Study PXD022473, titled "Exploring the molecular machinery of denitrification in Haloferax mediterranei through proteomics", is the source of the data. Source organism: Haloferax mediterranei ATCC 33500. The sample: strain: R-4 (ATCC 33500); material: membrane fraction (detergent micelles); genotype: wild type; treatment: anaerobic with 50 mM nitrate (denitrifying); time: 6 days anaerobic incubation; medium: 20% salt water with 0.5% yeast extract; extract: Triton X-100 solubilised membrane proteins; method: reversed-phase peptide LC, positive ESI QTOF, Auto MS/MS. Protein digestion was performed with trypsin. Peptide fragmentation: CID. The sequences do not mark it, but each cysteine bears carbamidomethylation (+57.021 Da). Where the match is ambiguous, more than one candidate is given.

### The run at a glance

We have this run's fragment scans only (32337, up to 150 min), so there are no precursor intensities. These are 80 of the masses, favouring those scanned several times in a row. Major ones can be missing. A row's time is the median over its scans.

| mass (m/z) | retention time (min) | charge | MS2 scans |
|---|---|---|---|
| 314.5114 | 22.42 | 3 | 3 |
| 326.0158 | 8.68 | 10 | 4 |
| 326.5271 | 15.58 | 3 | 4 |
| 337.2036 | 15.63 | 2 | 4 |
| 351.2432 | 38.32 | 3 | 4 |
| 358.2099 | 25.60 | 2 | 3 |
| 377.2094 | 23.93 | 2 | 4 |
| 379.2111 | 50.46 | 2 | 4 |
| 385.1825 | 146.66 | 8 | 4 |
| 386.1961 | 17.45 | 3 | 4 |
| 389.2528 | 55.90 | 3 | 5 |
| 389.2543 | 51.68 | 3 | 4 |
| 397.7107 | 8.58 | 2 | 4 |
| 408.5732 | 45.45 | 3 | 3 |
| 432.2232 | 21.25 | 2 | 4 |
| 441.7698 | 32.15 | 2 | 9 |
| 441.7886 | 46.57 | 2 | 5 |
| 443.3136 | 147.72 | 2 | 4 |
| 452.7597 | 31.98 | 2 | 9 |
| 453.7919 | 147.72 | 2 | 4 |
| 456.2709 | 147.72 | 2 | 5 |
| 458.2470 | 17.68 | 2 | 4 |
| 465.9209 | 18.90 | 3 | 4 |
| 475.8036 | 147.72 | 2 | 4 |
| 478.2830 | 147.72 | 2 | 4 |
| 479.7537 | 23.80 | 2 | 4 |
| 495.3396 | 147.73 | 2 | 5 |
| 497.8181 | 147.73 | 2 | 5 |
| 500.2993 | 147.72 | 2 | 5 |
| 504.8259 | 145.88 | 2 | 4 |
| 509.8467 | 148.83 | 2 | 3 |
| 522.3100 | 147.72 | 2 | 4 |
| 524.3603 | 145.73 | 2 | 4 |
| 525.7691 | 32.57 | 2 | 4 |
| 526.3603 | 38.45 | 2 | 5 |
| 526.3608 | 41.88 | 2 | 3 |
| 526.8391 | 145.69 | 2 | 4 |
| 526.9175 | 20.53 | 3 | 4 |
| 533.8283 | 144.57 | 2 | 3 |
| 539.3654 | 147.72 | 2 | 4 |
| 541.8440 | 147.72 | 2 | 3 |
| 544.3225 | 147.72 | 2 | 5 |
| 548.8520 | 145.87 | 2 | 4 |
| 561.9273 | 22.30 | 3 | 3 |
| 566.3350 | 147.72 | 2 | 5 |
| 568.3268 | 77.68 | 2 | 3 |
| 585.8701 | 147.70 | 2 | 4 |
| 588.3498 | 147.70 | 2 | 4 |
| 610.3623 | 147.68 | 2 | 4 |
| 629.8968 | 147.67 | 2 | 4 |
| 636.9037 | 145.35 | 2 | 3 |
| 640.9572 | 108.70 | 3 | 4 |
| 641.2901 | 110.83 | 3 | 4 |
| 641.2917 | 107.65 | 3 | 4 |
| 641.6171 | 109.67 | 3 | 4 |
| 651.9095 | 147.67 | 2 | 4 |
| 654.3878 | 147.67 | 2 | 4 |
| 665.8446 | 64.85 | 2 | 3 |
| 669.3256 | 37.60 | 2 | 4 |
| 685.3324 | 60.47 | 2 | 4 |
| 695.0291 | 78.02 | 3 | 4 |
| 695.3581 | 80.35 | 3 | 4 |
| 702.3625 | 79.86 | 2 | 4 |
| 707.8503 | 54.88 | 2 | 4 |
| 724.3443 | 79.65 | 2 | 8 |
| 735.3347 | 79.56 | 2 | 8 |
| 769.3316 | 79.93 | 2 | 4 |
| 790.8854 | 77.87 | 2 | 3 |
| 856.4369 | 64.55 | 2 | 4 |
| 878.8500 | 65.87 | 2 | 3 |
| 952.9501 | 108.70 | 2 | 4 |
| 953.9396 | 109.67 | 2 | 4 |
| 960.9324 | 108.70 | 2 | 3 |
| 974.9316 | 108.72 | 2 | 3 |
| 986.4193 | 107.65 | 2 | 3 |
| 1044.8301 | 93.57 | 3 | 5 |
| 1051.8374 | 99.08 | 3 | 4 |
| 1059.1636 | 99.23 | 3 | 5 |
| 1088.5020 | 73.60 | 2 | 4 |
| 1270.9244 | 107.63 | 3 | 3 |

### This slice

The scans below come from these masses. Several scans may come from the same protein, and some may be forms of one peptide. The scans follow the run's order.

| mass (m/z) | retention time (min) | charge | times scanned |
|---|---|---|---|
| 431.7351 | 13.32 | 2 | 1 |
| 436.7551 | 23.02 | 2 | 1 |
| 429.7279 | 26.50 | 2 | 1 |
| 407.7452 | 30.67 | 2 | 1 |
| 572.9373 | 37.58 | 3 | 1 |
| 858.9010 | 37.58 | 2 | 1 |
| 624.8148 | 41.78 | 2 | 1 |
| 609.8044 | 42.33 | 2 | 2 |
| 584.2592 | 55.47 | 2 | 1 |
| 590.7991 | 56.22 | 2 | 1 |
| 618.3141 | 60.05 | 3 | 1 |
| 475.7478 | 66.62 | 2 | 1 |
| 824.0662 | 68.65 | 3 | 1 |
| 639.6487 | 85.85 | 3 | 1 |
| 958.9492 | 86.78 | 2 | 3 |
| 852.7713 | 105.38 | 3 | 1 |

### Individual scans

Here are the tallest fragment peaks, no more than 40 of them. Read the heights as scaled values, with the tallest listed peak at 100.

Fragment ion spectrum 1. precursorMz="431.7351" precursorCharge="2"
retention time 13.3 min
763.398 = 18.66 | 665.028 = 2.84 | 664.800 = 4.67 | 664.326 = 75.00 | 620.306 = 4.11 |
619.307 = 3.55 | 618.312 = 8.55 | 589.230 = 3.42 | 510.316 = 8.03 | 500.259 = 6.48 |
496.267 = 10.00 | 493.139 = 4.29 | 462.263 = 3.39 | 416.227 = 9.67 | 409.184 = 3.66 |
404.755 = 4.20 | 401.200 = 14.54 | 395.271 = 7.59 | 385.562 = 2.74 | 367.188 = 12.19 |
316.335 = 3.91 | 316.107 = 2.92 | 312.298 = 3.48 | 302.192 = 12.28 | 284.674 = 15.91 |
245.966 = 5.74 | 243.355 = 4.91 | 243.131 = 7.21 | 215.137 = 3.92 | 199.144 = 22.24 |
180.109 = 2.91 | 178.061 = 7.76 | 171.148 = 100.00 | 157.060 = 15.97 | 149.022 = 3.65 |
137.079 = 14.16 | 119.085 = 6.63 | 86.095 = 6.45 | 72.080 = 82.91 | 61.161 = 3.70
Peaks accounted for: 72.080 [V immonium]; 171.148 [a2]; 199.144 [b2]; 401.200 [b4]; 462.263 [y4]; 664.326 [y6]; 763.398 [y7]
Possible sequences:
  VVSDVTSR (80%)

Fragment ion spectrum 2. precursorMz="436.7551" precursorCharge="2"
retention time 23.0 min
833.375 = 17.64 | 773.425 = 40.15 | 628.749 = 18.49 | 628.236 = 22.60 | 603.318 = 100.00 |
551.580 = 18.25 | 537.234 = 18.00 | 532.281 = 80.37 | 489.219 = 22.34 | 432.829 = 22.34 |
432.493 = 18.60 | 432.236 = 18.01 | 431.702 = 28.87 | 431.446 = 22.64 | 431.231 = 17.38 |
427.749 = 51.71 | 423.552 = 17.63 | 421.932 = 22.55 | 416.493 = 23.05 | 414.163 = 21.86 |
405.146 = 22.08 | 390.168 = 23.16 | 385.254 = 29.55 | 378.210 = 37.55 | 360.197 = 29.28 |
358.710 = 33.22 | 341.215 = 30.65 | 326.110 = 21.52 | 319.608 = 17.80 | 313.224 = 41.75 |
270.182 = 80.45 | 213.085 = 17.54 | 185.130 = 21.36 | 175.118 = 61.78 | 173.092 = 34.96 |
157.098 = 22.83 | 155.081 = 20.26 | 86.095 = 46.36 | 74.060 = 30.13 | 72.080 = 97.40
Peaks accounted for: 72.080 [V immonium]; 74.060 [T immonium]; 86.095 [L/I immonium]; 155.081 [internal-AT-18]; 157.098 [b2]; 173.092 [internal-AT]; 175.118 [y1]; 270.182 [b3]; 313.224 [a4]; 341.215 [b4]; 358.710 [y7^2]; 360.197 [y3]; 378.210 [y8-18^2]; 427.749 [p-18^2]; 431.231 [y4]; 532.281 [y5]; 603.318 [y6]; 773.425 [y8]
Possible sequences:
  VGLATAANR (90%)

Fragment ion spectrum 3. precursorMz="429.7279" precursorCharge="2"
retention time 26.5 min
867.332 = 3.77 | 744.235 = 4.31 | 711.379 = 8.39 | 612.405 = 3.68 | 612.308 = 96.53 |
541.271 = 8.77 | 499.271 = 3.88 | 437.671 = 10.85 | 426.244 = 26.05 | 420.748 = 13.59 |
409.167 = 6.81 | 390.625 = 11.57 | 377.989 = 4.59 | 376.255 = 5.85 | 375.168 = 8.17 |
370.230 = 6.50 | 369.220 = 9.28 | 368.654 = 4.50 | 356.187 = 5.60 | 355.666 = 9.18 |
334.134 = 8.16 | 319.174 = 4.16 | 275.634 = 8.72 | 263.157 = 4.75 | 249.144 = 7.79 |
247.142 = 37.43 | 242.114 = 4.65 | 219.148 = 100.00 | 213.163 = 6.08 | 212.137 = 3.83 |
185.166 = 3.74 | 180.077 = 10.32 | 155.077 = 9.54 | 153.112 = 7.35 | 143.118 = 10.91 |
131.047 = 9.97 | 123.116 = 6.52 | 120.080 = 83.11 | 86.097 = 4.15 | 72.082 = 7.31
Peaks accounted for: 72.082 [V immonium]; 120.080 [F immonium]; 219.148 [a2]; 247.142 [b2]; 356.187 [y7^2]; 369.220 [y3]; 426.244 [y4]; 541.271 [y5]; 612.308 [y6]; 711.379 [y7]
Possible sequences:
  FVADGPPR (99%)

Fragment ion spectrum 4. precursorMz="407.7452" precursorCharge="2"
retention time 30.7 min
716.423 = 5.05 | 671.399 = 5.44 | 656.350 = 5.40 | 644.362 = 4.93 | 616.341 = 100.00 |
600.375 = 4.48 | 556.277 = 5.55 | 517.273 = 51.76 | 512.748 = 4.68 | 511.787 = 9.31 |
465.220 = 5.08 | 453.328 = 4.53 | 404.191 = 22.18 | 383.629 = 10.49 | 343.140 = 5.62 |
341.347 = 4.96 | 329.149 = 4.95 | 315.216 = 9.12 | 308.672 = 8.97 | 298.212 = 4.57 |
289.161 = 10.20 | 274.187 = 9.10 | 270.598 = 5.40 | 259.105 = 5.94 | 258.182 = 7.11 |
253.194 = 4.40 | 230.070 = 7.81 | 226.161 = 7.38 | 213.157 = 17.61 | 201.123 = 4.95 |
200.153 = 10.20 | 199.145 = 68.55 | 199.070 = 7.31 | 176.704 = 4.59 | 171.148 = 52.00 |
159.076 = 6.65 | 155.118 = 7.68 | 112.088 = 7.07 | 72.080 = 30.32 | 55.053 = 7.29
Peaks accounted for: 72.080 [V immonium]; 112.088 [R-17 immonium]; 171.148 [a2]; 199.145 [b2]; 289.161 [y3]; 298.212 [b3]; 308.672 [y6^2]; 404.191 [y4]; 517.273 [y5]; 616.341 [y6]
Possible sequences:
  VVVLDGGR (98%)

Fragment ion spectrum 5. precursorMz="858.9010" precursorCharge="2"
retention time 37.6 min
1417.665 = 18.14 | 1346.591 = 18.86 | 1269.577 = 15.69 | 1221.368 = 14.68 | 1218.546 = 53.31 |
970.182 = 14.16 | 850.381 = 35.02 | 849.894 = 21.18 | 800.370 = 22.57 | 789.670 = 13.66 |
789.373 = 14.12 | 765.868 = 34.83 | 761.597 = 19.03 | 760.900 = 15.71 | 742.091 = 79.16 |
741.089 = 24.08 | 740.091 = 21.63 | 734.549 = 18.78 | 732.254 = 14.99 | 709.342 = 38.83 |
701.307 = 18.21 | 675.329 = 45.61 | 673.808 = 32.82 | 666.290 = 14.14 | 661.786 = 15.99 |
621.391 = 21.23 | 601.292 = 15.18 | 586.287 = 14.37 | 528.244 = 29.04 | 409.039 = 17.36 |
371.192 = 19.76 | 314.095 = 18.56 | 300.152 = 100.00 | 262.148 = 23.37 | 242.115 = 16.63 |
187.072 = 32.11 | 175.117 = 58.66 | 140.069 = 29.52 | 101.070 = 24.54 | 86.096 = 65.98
Peaks accounted for: 86.096 [L/I immonium]; 101.070 [Q immonium]; 175.117 [y1]; 187.072 [b2]; 262.148 [y2]; 300.152 [b3]; 371.192 [b4]; 528.244 [y4]; 586.287 [b6]; 673.808 [y11^2]; 675.329 [y5]; 701.307 [b7]; 765.868 [y13^2]; 789.373 [y6]; 800.370 [b8]; 849.894 [p-18^2]; 850.381 [p-17^2]; 1218.546 [y10]; 1346.591 [y11]; 1417.665 [y12]
Possible sequences:
  DALAQSDVQNFHESR (99%)

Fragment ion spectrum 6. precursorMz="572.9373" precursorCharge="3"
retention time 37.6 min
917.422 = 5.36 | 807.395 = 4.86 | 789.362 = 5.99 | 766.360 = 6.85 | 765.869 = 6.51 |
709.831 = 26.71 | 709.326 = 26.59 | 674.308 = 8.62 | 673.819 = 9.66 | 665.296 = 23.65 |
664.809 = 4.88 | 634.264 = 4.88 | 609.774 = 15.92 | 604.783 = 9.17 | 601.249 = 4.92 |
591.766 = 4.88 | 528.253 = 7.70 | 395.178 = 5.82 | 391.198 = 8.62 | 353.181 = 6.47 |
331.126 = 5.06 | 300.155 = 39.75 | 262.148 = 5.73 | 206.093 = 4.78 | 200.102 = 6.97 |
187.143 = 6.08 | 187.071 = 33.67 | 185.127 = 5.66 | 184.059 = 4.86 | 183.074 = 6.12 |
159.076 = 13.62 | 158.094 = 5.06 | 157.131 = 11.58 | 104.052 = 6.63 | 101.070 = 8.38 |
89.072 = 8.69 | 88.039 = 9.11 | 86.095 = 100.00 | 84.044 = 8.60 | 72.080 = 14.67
Same neutral mass as scan 5, at another charge and at about the same time. Shared peaks include scan 5's b2, b3, y2, y4, y6 and y13^2.
Peaks accounted for: 72.080 [V immonium]; 84.044 [E-18 immonium]; 86.095 [L/I immonium]; 88.039 [a1]; 101.070 [Q immonium]; 158.094 [y1-17]; 159.076 [a2]; 185.127 [internal-AL]; 187.071 [b2]; 200.102 [internal-AQ]; 262.148 [y2]; 300.155 [b3]; 331.126 [internal-QSD]; 353.181 [b4-18]; 391.198 [y3]; 528.253 [y4]; 609.774 [y10^2]; 664.809 [y11-18^2]; 665.296 [y11-17^2]; 709.326 [y12^2]; 709.831 [y12^2 13C]; 765.869 [y13^2]; 789.362 [y6]; 917.422 [y7]
Possible sequences:
  DALAQSDVQNFHESR (99%)

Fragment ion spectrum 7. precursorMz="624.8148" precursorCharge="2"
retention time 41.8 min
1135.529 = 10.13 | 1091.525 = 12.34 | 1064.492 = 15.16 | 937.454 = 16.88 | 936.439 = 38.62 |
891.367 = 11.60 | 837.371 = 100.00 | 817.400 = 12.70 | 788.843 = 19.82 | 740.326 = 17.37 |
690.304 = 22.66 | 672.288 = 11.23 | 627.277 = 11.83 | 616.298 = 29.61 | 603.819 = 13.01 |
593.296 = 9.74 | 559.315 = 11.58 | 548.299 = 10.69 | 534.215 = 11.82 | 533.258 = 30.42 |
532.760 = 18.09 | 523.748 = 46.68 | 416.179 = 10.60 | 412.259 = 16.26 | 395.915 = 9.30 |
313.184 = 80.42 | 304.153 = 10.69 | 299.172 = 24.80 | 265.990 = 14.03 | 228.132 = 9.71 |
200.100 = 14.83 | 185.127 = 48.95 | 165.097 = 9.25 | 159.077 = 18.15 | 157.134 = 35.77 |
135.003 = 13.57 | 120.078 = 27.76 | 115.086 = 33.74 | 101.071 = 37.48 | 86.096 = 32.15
Peaks accounted for: 86.096 [L/I immonium]; 101.071 [Q immonium]; 120.078 [F immonium]; 157.134 [a2]; 185.127 [b2]; 200.100 [internal-AQ]; 228.132 [internal-QV]; 299.172 [internal-AQV]; 313.184 [b3]; 412.259 [b4]; 416.179 [y3-17]; 523.748 [y8-18^2]; 532.760 [y8^2]; 534.215 [internal-FQEE]; 559.315 [b5]; 616.298 [p-17^2]; 672.288 [y5-18]; 690.304 [y5]; 837.371 [y6]; 936.439 [y7]; 1064.492 [y8]; 1135.529 [y9]
Possible sequences:
  LAQVFQEEER (99%)

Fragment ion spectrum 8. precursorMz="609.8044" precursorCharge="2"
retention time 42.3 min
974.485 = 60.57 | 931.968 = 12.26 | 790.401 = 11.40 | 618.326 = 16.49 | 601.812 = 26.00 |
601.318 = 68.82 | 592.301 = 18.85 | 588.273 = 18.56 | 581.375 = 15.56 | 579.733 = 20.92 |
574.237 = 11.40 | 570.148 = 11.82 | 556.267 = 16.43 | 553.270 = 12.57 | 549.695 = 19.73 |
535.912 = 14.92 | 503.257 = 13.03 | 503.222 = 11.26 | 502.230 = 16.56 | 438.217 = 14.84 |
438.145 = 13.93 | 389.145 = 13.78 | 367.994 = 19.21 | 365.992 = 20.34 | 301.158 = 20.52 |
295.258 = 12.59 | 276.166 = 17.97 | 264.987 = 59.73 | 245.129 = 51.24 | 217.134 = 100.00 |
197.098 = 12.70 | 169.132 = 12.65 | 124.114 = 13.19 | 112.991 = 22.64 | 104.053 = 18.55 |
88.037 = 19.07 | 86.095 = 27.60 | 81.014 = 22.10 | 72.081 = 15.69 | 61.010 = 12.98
Peaks accounted for: 72.081 [V immonium]; 86.095 [L/I immonium]; 104.053 [M immonium]; 217.134 [a2]; 245.129 [b2]; 276.166 [y2]; 389.145 [internal-MGAE]; 502.230 [b5]; 553.270 [y10^2]; 618.326 [y5]; 974.485 [y9]
Possible sequences:
  LMGAEVNEVTR (90%)

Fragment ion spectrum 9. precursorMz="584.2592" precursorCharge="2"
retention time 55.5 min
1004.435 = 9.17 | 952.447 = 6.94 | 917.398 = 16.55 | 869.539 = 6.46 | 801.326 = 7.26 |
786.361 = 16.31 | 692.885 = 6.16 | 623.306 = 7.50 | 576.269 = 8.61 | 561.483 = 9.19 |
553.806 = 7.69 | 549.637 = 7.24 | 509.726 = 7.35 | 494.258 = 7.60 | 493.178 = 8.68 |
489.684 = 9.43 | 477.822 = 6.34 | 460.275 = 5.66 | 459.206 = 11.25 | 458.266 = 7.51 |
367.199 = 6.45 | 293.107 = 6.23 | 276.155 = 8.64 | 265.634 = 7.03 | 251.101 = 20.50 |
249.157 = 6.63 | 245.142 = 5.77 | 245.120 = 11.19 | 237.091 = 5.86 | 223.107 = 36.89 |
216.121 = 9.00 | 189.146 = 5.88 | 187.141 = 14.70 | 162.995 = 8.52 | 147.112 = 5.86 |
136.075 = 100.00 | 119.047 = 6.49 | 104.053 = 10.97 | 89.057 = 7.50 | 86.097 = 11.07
Peaks accounted for: 104.053 [M immonium]; 136.075 [Y immonium]; 147.112 [y1]; 223.107 [a2]; 251.101 [b2]; 276.155 [y2]; 459.206 [y7^2]; 494.258 [y4]; 623.306 [y5]; 786.361 [y6]; 917.398 [y7]; 1004.435 [y8]
Possible sequences:
  YSMYEAFEK (90%)

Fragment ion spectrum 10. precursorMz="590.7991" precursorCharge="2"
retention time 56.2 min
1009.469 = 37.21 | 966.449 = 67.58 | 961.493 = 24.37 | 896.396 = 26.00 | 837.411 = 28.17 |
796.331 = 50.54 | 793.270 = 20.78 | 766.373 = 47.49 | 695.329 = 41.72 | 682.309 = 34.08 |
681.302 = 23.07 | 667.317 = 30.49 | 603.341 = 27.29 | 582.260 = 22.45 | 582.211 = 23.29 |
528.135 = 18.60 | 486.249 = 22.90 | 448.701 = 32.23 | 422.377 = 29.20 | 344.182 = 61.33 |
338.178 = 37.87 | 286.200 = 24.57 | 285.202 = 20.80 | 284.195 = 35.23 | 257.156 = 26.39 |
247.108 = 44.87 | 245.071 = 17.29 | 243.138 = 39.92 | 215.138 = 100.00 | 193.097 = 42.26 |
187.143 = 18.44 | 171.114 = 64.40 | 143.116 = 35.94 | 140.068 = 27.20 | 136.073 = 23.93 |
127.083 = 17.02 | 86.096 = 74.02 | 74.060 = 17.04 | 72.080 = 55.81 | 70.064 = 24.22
Peaks accounted for: 74.060 [a1]; 86.096 [L/I immonium]; 136.073 [Y immonium]; 187.143 [a2]; 215.138 [b2]; 338.178 [y2]; 344.182 [b3]; 486.249 [b5]; 582.260 [y4]; 695.329 [y5]; 766.373 [y6]; 837.411 [y7]; 966.449 [y8]
Possible sequences:
  TLEAALEDYR (99%)

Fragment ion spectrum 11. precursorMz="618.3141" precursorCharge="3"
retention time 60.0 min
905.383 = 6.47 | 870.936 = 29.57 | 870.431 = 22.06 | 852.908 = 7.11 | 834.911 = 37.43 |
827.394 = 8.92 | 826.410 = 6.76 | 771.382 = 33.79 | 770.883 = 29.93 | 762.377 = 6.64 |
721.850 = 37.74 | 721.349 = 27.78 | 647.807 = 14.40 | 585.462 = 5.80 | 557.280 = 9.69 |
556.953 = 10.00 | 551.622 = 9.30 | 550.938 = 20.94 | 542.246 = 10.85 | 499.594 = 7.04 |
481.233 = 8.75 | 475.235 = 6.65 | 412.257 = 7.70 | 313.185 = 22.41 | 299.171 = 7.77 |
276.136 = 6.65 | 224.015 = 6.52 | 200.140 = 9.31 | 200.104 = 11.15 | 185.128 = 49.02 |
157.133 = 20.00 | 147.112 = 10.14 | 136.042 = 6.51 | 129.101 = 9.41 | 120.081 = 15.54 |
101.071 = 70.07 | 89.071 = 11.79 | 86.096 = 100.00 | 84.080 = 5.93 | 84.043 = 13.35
Against scan 7, this peptide measures about 604.31 Da heavier. The peaks in common include that scan's b2, b3 and b4. Shifted by that mass, divided by the ion's charge: scan 7's y8^2 to 834.911 (y13^2 here).
Peaks accounted for: 84.043 [E-18 immonium]; 84.080 [K-17 immonium]; 86.096 [L/I immonium]; 101.071 [Q immonium]; 120.081 [F immonium]; 129.101 [y1-18]; 147.112 [y1]; 157.133 [a2]; 185.128 [b2]; 200.104 [internal-AQ]; 276.136 [internal-FQ]; 299.171 [internal-AQV]; 313.185 [b3]; 412.257 [b4]; 721.349 [y11^2]; 721.850 [y11^2 13C]; 762.377 [y12-17^2]; 770.883 [y12^2]; 771.382 [y12^2 13C]; 834.911 [y13^2]; 870.431 [y14^2]; 870.936 [y14^2 13C]
Possible sequences:
  LAQVFQEEERYEALK (90%)

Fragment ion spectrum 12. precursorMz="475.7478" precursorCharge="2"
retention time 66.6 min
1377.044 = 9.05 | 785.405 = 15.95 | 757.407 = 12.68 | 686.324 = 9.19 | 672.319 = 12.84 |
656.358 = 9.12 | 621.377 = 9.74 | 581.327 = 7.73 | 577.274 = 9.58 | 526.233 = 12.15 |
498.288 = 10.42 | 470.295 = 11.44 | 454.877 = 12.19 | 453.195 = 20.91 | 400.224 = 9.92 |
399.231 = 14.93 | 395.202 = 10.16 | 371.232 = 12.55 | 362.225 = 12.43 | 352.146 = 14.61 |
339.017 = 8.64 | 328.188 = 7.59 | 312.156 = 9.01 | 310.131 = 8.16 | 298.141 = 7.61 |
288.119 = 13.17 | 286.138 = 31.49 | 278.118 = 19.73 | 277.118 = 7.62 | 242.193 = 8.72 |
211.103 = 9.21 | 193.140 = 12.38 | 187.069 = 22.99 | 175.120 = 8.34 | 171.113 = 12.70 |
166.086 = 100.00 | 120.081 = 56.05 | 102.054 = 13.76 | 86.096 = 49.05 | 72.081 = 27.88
Peaks accounted for: 72.081 [V immonium]; 86.096 [L/I immonium]; 102.054 [E immonium]; 120.081 [F immonium]; 166.086 [y1]; 171.113 [b2]; 187.069 [internal-AD]; 277.118 [y2-18]; 286.138 [b3]; 288.119 [internal-TGE]; 328.188 [internal-DIV]; 352.146 [y3]; 453.195 [y4]; 470.295 [a5]; 498.288 [b5]; 581.327 [b6-18]; 656.358 [b7]; 757.407 [a8]; 785.405 [b8]
Possible sequences:
  VADIVTGEF (99%)

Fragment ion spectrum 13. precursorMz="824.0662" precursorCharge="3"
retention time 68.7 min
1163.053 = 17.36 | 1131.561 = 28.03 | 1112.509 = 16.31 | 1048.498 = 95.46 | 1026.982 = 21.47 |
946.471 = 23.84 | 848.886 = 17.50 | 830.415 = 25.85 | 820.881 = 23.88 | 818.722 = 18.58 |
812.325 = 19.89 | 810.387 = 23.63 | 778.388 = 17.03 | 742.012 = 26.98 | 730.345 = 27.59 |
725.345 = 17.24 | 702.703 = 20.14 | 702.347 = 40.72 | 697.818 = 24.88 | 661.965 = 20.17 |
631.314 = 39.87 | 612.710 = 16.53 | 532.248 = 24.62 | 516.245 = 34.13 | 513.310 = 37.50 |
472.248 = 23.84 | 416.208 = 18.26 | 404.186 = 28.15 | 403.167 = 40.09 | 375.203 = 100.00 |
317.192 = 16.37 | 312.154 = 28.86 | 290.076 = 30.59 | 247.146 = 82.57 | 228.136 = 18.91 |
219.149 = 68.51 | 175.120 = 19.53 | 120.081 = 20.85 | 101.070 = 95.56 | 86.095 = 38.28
Peaks accounted for: 86.095 [L/I immonium]; 101.070 [Q immonium]; 120.081 [F immonium]; 175.120 [y1]; 219.149 [a2]; 228.136 [internal-VQ]; 247.146 [b2]; 375.203 [b3]; 404.186 [y3]; 472.248 [b4]; 532.248 [y4]; 631.314 [y5]; 702.347 [y6]; 742.012 [y19^3]; 820.881 [b14^2]; 830.415 [y7]; 848.886 [y15^2]; 1048.498 [y18^2]; 1112.509 [y19^2]
Possible sequences:
  FVQPMK[Carbamyl]DHDLGSELQAVQNDR (80%)

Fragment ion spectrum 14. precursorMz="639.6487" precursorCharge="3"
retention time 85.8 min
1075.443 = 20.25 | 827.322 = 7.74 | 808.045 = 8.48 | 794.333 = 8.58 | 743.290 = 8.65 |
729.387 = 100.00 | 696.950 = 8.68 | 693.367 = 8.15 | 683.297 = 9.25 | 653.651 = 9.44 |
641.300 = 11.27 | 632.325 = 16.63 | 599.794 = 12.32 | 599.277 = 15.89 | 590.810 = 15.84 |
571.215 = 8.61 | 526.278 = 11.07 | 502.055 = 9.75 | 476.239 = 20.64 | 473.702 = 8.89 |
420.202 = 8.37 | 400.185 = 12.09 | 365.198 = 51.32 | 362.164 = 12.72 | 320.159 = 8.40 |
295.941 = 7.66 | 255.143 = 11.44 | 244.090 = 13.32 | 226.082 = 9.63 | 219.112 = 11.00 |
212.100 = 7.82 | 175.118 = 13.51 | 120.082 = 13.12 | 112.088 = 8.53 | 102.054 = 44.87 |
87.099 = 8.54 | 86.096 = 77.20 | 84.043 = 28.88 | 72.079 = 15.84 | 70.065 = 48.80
Peaks accounted for: 70.065 [P immonium]; 72.079 [V immonium]; 84.043 [E-18 immonium]; 86.096 [L/I immonium]; 87.099 [L/I immonium 13C]; 102.054 [E immonium]; 112.088 [R-17 immonium]; 120.082 [F immonium]; 175.118 [y1]; 219.112 [b2]; 226.082 [internal-NE-18]; 244.090 [internal-NE]; 320.159 [b3]; 365.198 [y7^2]; 476.239 [y4]; 632.325 [y6]; 729.387 [y7]; 1075.443 [b8]
Possible sequences:
  FATWYYNELPGVSVDR (90%)

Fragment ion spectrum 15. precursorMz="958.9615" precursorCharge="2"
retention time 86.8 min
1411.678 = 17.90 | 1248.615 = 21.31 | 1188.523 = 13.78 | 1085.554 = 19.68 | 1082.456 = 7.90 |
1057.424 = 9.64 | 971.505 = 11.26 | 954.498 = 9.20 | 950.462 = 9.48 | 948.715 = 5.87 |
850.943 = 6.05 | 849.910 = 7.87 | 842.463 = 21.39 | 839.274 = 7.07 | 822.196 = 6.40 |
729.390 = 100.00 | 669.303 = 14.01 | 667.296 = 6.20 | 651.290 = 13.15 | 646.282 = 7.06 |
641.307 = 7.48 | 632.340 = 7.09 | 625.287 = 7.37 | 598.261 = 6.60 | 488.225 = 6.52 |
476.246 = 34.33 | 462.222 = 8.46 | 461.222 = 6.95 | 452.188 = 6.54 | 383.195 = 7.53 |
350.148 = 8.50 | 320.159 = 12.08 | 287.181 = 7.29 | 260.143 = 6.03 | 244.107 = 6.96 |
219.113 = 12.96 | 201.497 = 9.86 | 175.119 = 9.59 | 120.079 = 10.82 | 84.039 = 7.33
The same neutral mass as scan 14, at another charge. Shared peaks include that scan's b2, b3, y1, y4, y6 and y7.
Peaks accounted for: 120.079 [F immonium]; 175.119 [y1]; 219.113 [b2]; 320.159 [b3]; 350.148 [internal-WY]; 476.246 [y4]; 488.225 [b4-18]; 632.340 [y6]; 641.307 [a5]; 651.290 [b5-18]; 669.303 [b5]; 729.390 [y7]; 842.463 [y8]; 849.910 [y14^2]; 950.462 [p-17^2]; 954.498 [y9-17]; 971.505 [y9]; 1057.424 [b8-18]; 1085.554 [y10]; 1188.523 [b9]; 1248.615 [y11]; 1411.678 [y12]
Possible sequences:
  FATWYYNELPGVSVDR (99%)

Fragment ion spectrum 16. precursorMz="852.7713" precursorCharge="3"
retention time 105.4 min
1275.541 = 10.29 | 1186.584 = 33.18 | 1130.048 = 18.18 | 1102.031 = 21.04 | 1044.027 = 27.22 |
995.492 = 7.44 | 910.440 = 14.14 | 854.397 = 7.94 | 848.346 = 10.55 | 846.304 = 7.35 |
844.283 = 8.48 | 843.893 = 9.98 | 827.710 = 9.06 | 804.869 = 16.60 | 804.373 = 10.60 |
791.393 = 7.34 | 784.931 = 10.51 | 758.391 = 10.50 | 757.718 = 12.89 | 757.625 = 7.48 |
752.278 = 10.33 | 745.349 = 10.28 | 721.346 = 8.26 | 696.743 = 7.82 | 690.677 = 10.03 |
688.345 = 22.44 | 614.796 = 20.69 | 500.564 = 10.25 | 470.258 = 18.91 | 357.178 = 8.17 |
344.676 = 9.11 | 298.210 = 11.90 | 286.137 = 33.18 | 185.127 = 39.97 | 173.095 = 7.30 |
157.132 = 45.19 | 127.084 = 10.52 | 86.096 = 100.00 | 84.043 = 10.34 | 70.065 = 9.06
Peaks accounted for: 70.065 [P immonium]; 84.043 [E-18 immonium]; 86.096 [L/I immonium]; 157.132 [a2]; 185.127 [b2]; 286.137 [internal-IGD]; 298.210 [b3]; 344.676 [y6^2]; 470.258 [b5]; 614.796 [y12^2]; 688.345 [y6]; 791.393 [y23^3]; 804.373 [y15^2]; 804.869 [y15^2 13C]; 910.440 [y17^2]; 995.492 [y19^2]; 1044.027 [y20^2]; 1130.048 [y22^2]; 1186.584 [y23^2]
Possible sequences:
  ALIGDPAVLVLDEPASGLDPGMVER + a sodium ion in place of a proton (+21.982 Da) (site open) (40%)

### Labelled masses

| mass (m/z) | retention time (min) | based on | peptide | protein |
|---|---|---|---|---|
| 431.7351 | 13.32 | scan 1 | VVSDVTSR (uncertain) | ABC transporter substrate-binding protein (I3R588), if the peptide is right |
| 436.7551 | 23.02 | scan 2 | VGLATAANR | abc12A |
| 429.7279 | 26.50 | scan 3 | FVADGPPR | abc12A |
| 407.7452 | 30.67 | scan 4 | VVVLDGGR | abc12A |
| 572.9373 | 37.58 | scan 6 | DALAQSDVQNFHESR | ABC transporter substrate-binding protein (I3R588) |
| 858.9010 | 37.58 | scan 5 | DALAQSDVQNFHESR | ABC transporter substrate-binding protein (I3R588) |
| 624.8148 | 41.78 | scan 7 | LAQVFQEEER | ABC transporter substrate-binding protein (I3R588) |
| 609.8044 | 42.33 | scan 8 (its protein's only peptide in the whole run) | LMGAEVNEVTR | Tryptophan synthase beta chain (I3RB57) (rests on one peptide) |
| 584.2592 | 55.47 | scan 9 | YSMYEAFEK | ABC transporter substrate-binding protein (I3R588) |
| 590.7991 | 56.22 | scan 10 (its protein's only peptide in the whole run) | TLEAALEDYR | Bifunctional oligoribonuclease/PAP phosphatase NrnA (I3R2H6) (rests on one peptide) |
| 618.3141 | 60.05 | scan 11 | LAQVFQEEERYEALK | ABC transporter substrate-binding protein (I3R588) |
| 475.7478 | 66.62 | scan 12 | VADIVTGEF | ABC transporter substrate-binding protein (I3R588) |
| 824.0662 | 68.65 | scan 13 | FVQPMK[Carbamyl]DHDLGSELQAVQNDR (uncertain) | ABC transporter substrate-binding protein (I3R588), if the peptide is right |
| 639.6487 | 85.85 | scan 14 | FATWYYNELPGVSVDR | ABC transporter substrate-binding protein (I3R588) |
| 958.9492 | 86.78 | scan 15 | FATWYYNELPGVSVDR | ABC transporter substrate-binding protein (I3R588) |
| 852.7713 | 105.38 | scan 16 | ALIGDPAVLVLDEPASGLDPGMVER and a sodium ion in place of a proton (+21.982 Da), position not fixed by the fragments (only a guess) | abc12A, if the peptide is right |

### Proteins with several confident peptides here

- Scans 2, 3 and 4: 3 peptides of ABC transporter ATP-binding protein (abc12A, I3R2X6). These scans cover residues 154-162 and 236-251 of its 278 residues. Scan 16 may belong here too.
- Scans 5, 6, 7, 9, 11, 12, 14 and 15: 6 peptides of ABC transporter substrate-binding protein (HFX_1692, I3R588). These scans cover residues 116-131, 201-224, 279-293 and 387-395 of its 395 residues. Scans 1 and 13 may belong here too.